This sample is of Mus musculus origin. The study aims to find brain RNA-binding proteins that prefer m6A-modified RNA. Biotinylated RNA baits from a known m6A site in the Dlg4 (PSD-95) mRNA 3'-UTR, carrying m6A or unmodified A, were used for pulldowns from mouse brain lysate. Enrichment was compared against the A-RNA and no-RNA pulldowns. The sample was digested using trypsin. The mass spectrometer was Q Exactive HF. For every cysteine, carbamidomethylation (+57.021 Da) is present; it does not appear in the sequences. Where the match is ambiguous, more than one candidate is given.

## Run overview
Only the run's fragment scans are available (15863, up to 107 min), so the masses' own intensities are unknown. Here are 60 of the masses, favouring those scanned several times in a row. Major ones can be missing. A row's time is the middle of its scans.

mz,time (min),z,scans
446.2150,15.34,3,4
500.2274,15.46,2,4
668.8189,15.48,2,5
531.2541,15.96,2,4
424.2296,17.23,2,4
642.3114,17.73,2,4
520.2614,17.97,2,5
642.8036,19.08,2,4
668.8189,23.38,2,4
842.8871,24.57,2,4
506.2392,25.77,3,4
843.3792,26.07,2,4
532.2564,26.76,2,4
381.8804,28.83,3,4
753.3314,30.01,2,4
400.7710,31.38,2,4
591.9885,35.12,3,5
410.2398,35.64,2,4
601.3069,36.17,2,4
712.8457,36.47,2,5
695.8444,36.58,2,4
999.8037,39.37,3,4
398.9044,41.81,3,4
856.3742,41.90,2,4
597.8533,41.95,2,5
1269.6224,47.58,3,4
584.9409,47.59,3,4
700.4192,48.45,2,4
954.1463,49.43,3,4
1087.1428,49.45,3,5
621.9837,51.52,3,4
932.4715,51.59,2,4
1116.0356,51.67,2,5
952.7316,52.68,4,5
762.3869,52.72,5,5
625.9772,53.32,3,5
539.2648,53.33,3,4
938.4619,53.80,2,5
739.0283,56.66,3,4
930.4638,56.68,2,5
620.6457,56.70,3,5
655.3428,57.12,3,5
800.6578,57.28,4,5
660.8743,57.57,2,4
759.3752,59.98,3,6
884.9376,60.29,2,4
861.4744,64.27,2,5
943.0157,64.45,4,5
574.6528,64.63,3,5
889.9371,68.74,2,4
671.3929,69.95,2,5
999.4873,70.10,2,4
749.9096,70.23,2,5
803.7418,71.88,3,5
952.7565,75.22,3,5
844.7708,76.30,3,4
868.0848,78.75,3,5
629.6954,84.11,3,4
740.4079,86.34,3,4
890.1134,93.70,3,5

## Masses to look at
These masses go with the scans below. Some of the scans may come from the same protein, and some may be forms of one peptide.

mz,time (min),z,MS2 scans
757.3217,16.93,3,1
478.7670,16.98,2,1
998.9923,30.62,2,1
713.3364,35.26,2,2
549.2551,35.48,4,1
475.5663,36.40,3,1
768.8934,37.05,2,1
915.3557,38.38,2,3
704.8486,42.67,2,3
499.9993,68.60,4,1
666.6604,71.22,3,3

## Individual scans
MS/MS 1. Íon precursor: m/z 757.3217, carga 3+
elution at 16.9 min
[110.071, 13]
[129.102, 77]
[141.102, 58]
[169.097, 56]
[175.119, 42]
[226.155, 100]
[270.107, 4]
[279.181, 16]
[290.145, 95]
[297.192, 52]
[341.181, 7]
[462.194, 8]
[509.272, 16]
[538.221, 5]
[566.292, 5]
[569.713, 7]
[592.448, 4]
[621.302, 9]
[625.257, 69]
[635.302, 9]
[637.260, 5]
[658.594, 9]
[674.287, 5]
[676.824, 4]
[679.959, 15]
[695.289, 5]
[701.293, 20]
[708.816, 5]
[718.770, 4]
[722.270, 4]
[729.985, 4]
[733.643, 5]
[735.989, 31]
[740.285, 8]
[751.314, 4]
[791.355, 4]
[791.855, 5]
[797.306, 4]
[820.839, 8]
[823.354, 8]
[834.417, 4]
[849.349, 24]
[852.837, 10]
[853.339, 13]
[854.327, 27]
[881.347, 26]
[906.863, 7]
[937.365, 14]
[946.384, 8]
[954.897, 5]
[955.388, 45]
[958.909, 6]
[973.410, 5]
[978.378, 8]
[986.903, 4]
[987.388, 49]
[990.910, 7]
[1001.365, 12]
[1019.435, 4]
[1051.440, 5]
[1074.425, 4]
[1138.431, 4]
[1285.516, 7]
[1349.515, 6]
ID: APKPDGPGGGPGGSHM[+15.9949]GGN[+0.9840]YGDDR
Reliability: confident, 99%
Close rivals: nothing close
Protein: RNA-binding protein FUS (Fus, P56959)
Matched peaks: 226.16 (internal PK), 290.15 (y2), 625.26 (y5), 141.10 (a2), 169.10 (b2), 297.19 (b3), 987.39 (y21++), 955.39 (y21-CH4SO++), 175.12 (y1), 735.99 (prec-CH4SO+++), 854.33 (y8), 881.35 (y19++), 849.35 (y19-CH4SO++), 701.29 (y22+++), 509.27 (b5), 279.18 (b3-H2O), 937.37 (y9-CH4SO), 110.07 (Imm-H), 853.34 (y18++ 13C), 1001.37 (y9), 852.84 (y18++), 658.59 (y21+++), 635.30 (b15++), 978.38 (y21-H2O++), 740.29 (y6), 820.84 (y18-CH4SO++), 823.35 (b19++), 462.19 (y4), 341.18 (internal KPD), 569.71 (y10++), 990.91 (b22++), 733.64 (y23+++), 708.82 (b16++), 1051.44 (y22++), 566.29 (b6), 751.31 (prec-H2O+++), 1074.43 (y10-CH4SO), 722.27 (y6-H2O), 1019.44 (y22-CH4SO++), 797.31 (y7), 270.11 (internal PDG), 834.42 (b10), 1138.43 (y10)

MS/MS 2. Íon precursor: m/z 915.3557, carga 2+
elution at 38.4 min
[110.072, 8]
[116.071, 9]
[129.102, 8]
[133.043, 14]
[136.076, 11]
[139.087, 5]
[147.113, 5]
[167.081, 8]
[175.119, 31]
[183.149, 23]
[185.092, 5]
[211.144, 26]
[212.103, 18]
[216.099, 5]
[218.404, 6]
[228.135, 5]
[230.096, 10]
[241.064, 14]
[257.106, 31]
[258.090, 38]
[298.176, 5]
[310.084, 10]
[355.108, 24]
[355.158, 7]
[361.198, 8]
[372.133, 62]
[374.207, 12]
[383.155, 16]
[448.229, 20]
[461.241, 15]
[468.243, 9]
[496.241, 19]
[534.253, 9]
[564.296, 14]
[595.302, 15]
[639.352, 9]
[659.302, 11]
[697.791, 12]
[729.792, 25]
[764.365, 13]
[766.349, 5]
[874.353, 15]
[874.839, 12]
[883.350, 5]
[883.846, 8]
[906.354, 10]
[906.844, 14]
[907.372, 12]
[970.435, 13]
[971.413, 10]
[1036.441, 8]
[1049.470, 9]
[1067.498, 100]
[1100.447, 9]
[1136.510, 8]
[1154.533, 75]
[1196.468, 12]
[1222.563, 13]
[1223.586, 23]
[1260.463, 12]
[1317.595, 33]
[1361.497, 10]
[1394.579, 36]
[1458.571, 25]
ID: CPNPTCENM[+15.9949]N[+0.9840]FSWR
Reliability: leaning, 65%
Close rivals: CPNPTCEN[+0.9840]M[+15.9949]NFSWR [doubtful, 30%]
Positional isomers that this scan does not fully resolve.
Protein: RNA-binding protein FUS (Fus, P56959)
Matched peaks (first sequence): 372.13 (b3), 258.09 (b2), 1394.58 (y11-CH4SO), 175.12 (y1), 729.79 (y11++), 1458.57 (y11), 355.11 (b3-NH3), 448.23 (y3), 595.30 (y4), 906.84 (prec-NH3++), 133.04 (a1), 697.79 (y11-CH4SO++), 1260.46 (y9), 230.10 (a2), 971.41 (y7), 906.35 (prec-H2O++), 1100.45 (y8), 1036.44 (y8-CH4SO), 361.20 (y2), 883.85 (prec-CH4SO++ 13C), 883.35 (prec-CH4SO++)

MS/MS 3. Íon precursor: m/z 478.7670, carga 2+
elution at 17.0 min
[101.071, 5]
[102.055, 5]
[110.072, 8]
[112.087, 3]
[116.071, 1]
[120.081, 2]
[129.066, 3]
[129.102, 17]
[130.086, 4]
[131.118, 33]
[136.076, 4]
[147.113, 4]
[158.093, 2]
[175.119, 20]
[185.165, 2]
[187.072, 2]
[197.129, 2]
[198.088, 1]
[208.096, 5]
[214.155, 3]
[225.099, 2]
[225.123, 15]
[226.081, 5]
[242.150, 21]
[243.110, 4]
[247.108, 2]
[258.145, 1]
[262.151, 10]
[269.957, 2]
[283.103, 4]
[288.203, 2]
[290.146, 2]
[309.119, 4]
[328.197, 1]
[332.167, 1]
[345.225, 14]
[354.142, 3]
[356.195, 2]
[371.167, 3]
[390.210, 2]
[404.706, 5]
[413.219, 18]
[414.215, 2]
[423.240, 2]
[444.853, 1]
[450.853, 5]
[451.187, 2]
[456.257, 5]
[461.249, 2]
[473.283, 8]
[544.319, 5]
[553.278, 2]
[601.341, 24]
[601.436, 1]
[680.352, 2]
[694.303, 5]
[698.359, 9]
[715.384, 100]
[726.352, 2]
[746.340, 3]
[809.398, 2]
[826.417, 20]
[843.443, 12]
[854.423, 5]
ID: IQNGAQGIR
Reliability: confident, 99%
Close rivals: nothing close
Protein: Heterogeneous nuclear ribonucleoprotein H (Hnrnph1, O35737)
Matched peaks: 715.38 (y7), 601.34 (y6), 242.15 (b2), 826.42 (y8-NH3), 175.12 (y1), 413.22 (b4), 225.12 (b2-NH3), 345.23 (y3), 843.44 (y8), 698.36 (y7-NH3), 473.28 (y4), 101.07 (Imm-Q), 456.26 (y4-NH3), 544.32 (y5), 243.11 (internal QN), 112.09 (Imm-R-NH3), 371.17 (internal QNGA), 214.16 (a2), 129.07 (internal GA), 288.20 (y2), 158.09 (y1-NH3), 356.20 (b3), 328.20 (a3)

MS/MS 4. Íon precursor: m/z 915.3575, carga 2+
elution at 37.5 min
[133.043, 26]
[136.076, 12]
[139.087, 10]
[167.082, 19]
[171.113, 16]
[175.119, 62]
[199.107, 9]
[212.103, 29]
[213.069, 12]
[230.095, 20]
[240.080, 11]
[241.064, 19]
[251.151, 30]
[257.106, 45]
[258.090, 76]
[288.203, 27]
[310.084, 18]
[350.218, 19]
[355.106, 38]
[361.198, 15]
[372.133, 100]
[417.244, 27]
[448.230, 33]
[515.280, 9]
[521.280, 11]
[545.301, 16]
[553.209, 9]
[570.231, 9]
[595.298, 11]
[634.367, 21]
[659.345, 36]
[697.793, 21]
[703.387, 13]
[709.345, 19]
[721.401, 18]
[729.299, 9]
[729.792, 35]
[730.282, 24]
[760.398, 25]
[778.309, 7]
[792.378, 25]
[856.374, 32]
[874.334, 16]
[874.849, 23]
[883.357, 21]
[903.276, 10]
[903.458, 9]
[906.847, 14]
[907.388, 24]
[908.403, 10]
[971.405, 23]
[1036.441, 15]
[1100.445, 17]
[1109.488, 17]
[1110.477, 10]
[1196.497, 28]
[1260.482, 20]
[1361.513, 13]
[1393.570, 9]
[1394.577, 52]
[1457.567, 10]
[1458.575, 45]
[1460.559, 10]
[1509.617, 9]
ID: CPNPTCEN[+0.9840]M[+15.9949]NFSWR
Reliability: confident, 99%
Close rivals: nothing close
Protein: RNA-binding protein FUS (Fus, P56959)
Matched peaks: 372.13 (b3), 258.09 (b2), 175.12 (y1), 1394.58 (y11-CH4SO), 1458.58 (y11), 355.11 (b3-NH3), 729.79 (y11++), 448.23 (y3), 856.37 (y6), 212.10 (internal PN), 133.04 (a1), 792.38 (y6-CH4SO), 971.41 (y7), 883.36 (prec-CH4SO++), 697.79 (y11-CH4SO++), 1260.48 (y9), 230.10 (a2), 709.35 (y5), 1100.45 (y8), 171.11 (internal PT-CO), 361.20 (y2), 1036.44 (y8-CH4SO), 906.85 (prec-NH3++), 1361.51 (y10), 240.08 (b2-H2O), 595.30 (y4), 199.11 (internal PT), 553.21 (b5-NH3), 570.23 (b5)

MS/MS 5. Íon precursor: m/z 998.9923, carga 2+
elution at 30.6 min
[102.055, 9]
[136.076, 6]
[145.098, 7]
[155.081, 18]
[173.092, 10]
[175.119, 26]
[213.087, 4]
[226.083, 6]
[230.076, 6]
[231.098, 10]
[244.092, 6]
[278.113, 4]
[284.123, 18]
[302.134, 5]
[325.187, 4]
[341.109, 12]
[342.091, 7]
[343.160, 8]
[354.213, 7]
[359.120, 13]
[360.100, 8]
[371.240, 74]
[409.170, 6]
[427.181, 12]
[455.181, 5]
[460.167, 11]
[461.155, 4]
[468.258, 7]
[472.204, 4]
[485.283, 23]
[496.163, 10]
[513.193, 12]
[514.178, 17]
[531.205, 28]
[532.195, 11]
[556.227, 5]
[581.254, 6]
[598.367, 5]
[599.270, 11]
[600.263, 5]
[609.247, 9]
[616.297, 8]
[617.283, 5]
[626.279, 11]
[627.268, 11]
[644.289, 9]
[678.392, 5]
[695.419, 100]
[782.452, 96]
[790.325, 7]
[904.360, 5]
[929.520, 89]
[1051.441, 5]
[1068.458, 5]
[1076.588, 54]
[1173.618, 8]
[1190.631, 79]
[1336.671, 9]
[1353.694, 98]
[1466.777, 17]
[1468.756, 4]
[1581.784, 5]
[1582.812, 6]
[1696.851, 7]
ID: ATENDIYNFFSPLNPVR
Reliability: confident, 99%
Close rivals: nothing close
Protein: Heterogeneous nuclear ribonucleoprotein H (Hnrnph1, O35737) (or a close relative)
Matched peaks: 695.42 (y6), 1353.69 (y11), 782.45 (y7), 929.52 (y8), 1190.63 (y10), 371.24 (y3), 1076.59 (y9), 531.21 (b5), 175.12 (y1), 485.28 (y4), 155.08 (b2-H2O), 284.12 (b3-H2O), 1466.78 (y12), 514.18 (b5-NH3), 359.12 (internal END), 341.11 (internal END-H2O), 513.19 (b5-H2O), 460.17 (internal TEND), 626.28 (b6-H2O), 231.10 (internal TE), 173.09 (b2), 1336.67 (y11-NH3), 102.06 (Imm-E), 644.29 (b6), 343.16 (internal NDI), 616.30 (a6), 145.10 (a2), 468.26 (y4-NH3), 790.33 (b7-NH3), 354.21 (y3-NH3), 230.08 (internal ND), 226.08 (internal EN-H2O), 244.09 (internal EN), 136.08 (Imm-Y), 1068.46 (b9), 678.39 (y6-NH3), 598.37 (y5), 302.13 (b3), 1051.44 (b9-NH3), 904.36 (b8-NH3), 472.20 (internal ENDI), 325.19 (internal PLN), 278.11 (internal YN), 213.09 (internal TE-H2O)

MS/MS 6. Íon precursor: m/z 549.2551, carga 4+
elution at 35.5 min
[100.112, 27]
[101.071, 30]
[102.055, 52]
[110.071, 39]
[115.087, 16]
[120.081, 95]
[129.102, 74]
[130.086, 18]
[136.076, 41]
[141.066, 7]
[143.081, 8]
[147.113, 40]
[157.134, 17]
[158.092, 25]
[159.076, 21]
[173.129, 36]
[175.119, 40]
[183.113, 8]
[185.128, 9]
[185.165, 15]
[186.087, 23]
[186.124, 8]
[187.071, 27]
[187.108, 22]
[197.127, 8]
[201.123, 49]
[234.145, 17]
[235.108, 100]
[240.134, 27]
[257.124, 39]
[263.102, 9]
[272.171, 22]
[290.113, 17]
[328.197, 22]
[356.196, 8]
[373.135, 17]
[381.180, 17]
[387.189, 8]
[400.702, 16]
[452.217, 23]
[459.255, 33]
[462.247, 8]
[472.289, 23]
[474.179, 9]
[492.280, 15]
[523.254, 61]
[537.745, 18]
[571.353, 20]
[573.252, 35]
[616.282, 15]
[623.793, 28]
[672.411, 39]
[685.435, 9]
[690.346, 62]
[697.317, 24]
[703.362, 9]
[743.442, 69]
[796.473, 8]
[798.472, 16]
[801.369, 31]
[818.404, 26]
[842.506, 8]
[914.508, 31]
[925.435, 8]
ID: VTGEADVEFATHEDAVAAM[+15.9949]SK
Reliability: confident, 99%
Close rivals: nothing close
Protein: Heterogeneous nuclear ribonucleoprotein H (Hnrnph1, O35737)
Matched peaks: 120.08 (Imm-F), 129.10 (y1-H2O), 523.25 (y5), 102.06 (Imm-E), 201.12 (b2), 147.11 (y1), 110.07 (Imm-H), 173.13 (a2), 573.25 (b6), 459.26 (y5-CH4SO), 801.37 (b8), 623.79 (y12++), 240.13 (b3-H2O), 452.22 (y4), 130.09 (y1-NH3), 537.75 (y10++), 234.15 (y2), 381.18 (y3), 373.14 (internal GEAD), 183.11 (b2-H2O), 387.19 (b4)

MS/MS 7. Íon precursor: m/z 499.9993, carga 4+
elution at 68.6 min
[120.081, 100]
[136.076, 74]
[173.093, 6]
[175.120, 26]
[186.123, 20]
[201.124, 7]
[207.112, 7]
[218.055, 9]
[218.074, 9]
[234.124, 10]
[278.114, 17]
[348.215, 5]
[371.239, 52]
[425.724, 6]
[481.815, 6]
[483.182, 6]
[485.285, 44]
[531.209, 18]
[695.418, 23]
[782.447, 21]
The same neutral mass as scan 5, in a different charge state, but 38 min later. Shared peaks include that scan's b2, b5, y1, y3, y4, y6 and y7.
ID: ATENDIYNFFSPLNPVR
Reliability: fairly confident, 90%
Close rivals: nothing close
Protein: Heterogeneous nuclear ribonucleoprotein H (Hnrnph1, O35737) (or a close relative)
Matched peaks: 120.08 (Imm-F), 136.08 (Imm-Y), 371.24 (y3), 485.29 (y4), 175.12 (y1), 695.42 (y6), 782.45 (y7), 186.12 (y3++), 531.21 (b5), 278.11 (internal YN), 173.09 (b2), 348.22 (y6++)

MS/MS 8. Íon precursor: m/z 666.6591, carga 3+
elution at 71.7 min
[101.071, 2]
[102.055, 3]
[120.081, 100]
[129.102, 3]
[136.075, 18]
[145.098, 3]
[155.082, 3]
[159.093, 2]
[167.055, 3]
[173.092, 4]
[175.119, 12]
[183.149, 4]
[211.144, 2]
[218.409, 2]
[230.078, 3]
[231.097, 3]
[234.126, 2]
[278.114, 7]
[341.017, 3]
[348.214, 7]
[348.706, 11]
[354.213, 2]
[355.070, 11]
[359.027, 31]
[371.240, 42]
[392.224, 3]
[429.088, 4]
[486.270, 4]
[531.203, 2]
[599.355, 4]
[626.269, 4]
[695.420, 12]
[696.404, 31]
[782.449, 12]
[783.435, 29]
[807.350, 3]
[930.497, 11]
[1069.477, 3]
Relative to scan 5, this peptide measures about 0.99 Da heavier. Shared peaks include that scan's b2, b5, y1 and y3. Shifted by that mass: that scan's y4 to 486.27, y5 to 599.36, y6 to 696.40, y7 to 783.44, y8 to 930.50.
ID: ATENDIYNFFSPLN[+0.9840]PVR
Reliability: confident, 99%
Close rivals: nothing close
Protein: Heterogeneous nuclear ribonucleoprotein H (Hnrnph1, O35737) (or a close relative)
Matched peaks: 120.08 (Imm-F), 371.24 (y3), 696.40 (y6), 783.44 (y7), 136.08 (Imm-Y), 175.12 (y1), 348.71 (y6++), 930.50 (y8), 278.11 (internal YN), 183.15 (internal PL-CO), 599.36 (y5), 486.27 (y4), 173.09 (b2), 626.27 (b6-H2O), 392.22 (y7++), 807.35 (b7), 155.08 (b2-H2O), 102.06 (Imm-E), 230.08 (internal ND), 231.10 (internal TE), 145.10 (a2), 531.20 (b5), 354.21 (y3-NH3), 211.14 (internal PL)

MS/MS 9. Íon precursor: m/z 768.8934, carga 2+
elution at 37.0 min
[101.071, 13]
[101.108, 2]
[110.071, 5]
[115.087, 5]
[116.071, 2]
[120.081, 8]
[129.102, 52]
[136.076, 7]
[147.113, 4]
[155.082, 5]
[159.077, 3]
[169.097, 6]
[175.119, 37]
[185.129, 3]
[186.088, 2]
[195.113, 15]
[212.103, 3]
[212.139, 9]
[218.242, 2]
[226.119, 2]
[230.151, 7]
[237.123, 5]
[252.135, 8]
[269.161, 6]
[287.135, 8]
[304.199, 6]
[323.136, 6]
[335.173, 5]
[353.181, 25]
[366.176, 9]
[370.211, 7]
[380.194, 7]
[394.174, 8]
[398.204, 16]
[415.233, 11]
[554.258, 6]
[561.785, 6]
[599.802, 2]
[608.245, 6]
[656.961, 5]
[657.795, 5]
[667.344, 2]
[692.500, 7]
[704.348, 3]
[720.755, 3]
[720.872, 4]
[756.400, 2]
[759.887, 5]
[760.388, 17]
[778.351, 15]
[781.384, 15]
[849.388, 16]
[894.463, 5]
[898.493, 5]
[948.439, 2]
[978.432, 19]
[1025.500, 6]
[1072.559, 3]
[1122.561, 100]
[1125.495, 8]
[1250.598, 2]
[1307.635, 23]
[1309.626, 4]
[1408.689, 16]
ID: KTGQPMINLYTDR
Reliability: confident, 99%
Close rivals: nothing close
Protein: RNA-binding protein FUS (Fus, P56959)
Matched peaks: 1122.56 (y9), 175.12 (y1), 1307.64 (y11), 760.39 (prec-NH3++), 398.20 (b4-NH3), 1408.69 (y12), 781.38 (y6), 101.07 (Imm-Q), 415.23 (b4), 212.14 (b2-H2O), 287.14 (internal TGQ), 230.15 (b2), 136.08 (Imm-Y), 269.16 (b3-H2O), 561.79 (y9++), 1025.50 (y8), 554.26 (y4), 759.89 (prec-H2O++), 894.46 (y7), 159.08 (internal TG), 667.34 (y5), 186.09 (internal GQ), 756.40 (b7), 1250.60 (y10), 226.12 (internal QP), 101.11 (a1)

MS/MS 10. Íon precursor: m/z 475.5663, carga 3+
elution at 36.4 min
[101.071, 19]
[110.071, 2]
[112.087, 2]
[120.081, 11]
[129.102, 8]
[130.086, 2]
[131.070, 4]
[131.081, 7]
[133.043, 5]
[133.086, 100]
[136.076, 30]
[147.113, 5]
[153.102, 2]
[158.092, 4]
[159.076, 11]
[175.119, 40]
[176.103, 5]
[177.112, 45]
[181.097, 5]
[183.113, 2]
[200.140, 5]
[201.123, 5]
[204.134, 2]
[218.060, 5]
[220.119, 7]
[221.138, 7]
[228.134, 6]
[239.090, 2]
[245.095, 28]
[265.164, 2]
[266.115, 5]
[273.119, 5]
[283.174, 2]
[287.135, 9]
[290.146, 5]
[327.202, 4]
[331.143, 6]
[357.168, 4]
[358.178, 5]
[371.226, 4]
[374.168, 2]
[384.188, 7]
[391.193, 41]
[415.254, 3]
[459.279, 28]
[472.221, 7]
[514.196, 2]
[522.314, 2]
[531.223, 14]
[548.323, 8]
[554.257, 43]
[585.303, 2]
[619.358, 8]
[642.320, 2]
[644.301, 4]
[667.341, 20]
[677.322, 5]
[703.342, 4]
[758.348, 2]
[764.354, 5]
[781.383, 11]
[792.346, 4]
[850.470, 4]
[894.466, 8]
Compared with scan 9, this peptide measures about 112.10 Da lighter. Shared peaks include scan 9's y1, y4, y5, y6 and y7. Shifted by that mass: that scan's b7 to 644.30 (b6 here).
ID: TGQPM[+15.9949]INLYTDR
Reliability: confident, 99%
Close rivals: nothing close
Protein: RNA-binding protein FUS (Fus, P56959)
Matched peaks: 554.26 (y4), 391.19 (y3), 175.12 (y1), 136.08 (Imm-Y), 245.10 (internal PM[+15.9949]), 667.34 (y5), 101.07 (Imm-Q), 531.22 (b5), 781.38 (y6), 159.08 (b2), 287.14 (b3), 894.47 (y7), 384.19 (b4), 472.22 (internal PM[+15.9949]IN), 131.08 (a2), 228.13 (internal IN), 764.35 (y6-NH3), 273.12 (y2-NH3), 200.14 (internal IN-CO), 358.18 (internal PM[+15.9949]I), 290.15 (y2), 158.09 (y1-NH3), 644.30 (b6), 374.17 (y3-NH3), 758.35 (b7), 585.30 (internal PM[+15.9949]INL), 112.09 (Imm-R-NH3), 514.20 (b5-NH3)

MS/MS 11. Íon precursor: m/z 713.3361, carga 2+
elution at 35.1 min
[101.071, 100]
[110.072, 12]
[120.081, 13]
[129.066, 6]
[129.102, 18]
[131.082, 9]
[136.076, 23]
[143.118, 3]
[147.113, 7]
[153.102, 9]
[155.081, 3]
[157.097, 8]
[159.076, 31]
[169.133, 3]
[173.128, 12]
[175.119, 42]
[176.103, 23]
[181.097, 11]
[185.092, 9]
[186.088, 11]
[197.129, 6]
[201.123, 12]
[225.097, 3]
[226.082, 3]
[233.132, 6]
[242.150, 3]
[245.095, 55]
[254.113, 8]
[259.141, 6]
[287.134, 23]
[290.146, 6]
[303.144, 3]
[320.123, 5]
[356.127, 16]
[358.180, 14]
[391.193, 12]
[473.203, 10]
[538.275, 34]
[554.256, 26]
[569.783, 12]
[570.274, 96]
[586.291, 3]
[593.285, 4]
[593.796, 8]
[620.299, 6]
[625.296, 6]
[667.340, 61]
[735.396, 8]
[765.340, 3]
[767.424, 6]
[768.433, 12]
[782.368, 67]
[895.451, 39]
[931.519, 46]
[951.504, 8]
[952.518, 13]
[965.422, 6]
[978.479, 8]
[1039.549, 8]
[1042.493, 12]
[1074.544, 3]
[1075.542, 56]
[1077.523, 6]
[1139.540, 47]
Against scan 10, this peptide measures about 0.98 Da heavier. Recurring here: scan 10's b2, b3, y1, y2, y3, y4 and y5. Moved by the same mass: scan 10's y6 to 782.37, y7 to 895.45.
ID: TGQPM[+15.9949]IN[+0.9840]LYTDR
Reliability: confident, 99%
Close rivals: nothing close
Protein: RNA-binding protein FUS (Fus, P56959)
Matched peaks: 101.07 (Imm-Q), 570.27 (y9++), 782.37 (y6), 667.34 (y5), 1075.54 (y9-CH4SO), 245.10 (internal PM[+15.9949]), 1139.54 (y9), 175.12 (y1), 895.45 (y7), 538.28 (y9-CH4SO++), 159.08 (b2), 554.26 (y4), 136.08 (Imm-Y), 287.13 (b3), 358.18 (internal PM[+15.9949]I), 391.19 (y3), 1042.49 (y8), 186.09 (internal GQ), 473.20 (internal PM[+15.9949]IN[+0.9840]), 131.08 (a2), 290.15 (y2), 259.14 (a3), 625.30 (y10-H2O++), 765.34 (y6-NH3), 586.29 (internal PM[+15.9949]IN[+0.9840]L)

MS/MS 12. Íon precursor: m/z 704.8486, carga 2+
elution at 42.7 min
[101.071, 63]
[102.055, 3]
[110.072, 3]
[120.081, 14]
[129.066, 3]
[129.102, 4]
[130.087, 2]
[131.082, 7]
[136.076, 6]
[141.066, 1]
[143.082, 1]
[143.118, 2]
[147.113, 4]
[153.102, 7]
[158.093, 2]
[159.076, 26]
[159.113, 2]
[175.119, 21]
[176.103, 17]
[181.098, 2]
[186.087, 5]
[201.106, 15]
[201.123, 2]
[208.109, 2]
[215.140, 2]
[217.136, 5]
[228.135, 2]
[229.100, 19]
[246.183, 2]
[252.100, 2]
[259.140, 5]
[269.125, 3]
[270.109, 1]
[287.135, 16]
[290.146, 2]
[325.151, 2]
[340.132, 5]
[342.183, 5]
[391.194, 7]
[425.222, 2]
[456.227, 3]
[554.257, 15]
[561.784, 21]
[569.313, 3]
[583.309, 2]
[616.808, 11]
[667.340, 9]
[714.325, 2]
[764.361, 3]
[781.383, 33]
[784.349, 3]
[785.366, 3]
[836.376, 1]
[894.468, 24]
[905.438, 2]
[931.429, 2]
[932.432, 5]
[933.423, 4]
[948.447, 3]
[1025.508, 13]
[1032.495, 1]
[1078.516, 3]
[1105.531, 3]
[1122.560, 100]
Relative to scan 10, this peptide measures about 15.99 Da lighter. Recurring here: that scan's b3, y1, y2, y3, y4, y5, y6 and y7.
ID: TGQPMINLYTDR
Reliability: confident, 99%
Close rivals: nothing close
Protein: RNA-binding protein FUS (Fus, P56959)
Matched peaks: 1122.56 (y9), 101.07 (Imm-Q), 781.38 (y6), 159.08 (b2), 894.47 (y7), 561.78 (y9++), 175.12 (y1), 229.10 (internal PM), 287.14 (b3), 554.26 (y4), 201.11 (internal PM-CO), 1025.51 (y8), 616.81 (y10-H2O++), 667.34 (y5), 131.08 (a2), 391.19 (y3), 136.08 (Imm-Y), 186.09 (internal GQ), 342.18 (internal PMI), 259.14 (a3), 456.23 (internal PMIN), 1105.53 (y9-NH3), 569.31 (internal PMINL), 764.36 (y6-NH3), 269.13 (b3-H2O), 290.15 (y2), 158.09 (y1-NH3), 228.14 (internal IN), 141.07 (b2-H2O), 270.11 (b3-NH3)

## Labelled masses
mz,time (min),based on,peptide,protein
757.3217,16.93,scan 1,APKPDGPGGGPGGSHM[+15.9949]GGN[+0.9840]YGDDR,Fus
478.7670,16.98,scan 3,IQNGAQGIR,Hnrnph1
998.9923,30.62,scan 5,ATENDIYNFFSPLNPVR,Hnrnph1 (or a close relative)
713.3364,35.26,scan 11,TGQPM[+15.9949]IN[+0.9840]LYTDR,Fus
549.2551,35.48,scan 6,VTGEADVEFATHEDAVAAM[+15.9949]SK,Hnrnph1
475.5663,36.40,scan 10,TGQPM[+15.9949]INLYTDR,Fus
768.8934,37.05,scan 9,KTGQPMINLYTDR,Fus
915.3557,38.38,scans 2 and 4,CPNPTCEN[+0.9840]M[+15.9949]NFSWR,Fus
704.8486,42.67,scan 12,TGQPMINLYTDR,Fus
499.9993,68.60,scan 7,ATENDIYNFFSPLNPVR,Hnrnph1 (or a close relative)
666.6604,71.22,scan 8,ATENDIYNFFSPLN[+0.9840]PVR,Hnrnph1 (or a close relative)

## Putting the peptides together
- Scans 1, 2, 4, 9, 10, 11 and 12: 4 peptides of RNA-binding protein FUS (Fus, P56959). These scans cover residues 309-321, 421-434 and 442-465 of its 518 residues.
- Scans 3, 5, 6, 7 and 8: 3 peptides of Heterogeneous nuclear ribonucleoprotein H (Hnrnph1, O35737). These scans cover residues 36-44, 300-316 and 327-347 of its 449 residues. 1 of the peptides could also come from a close relative.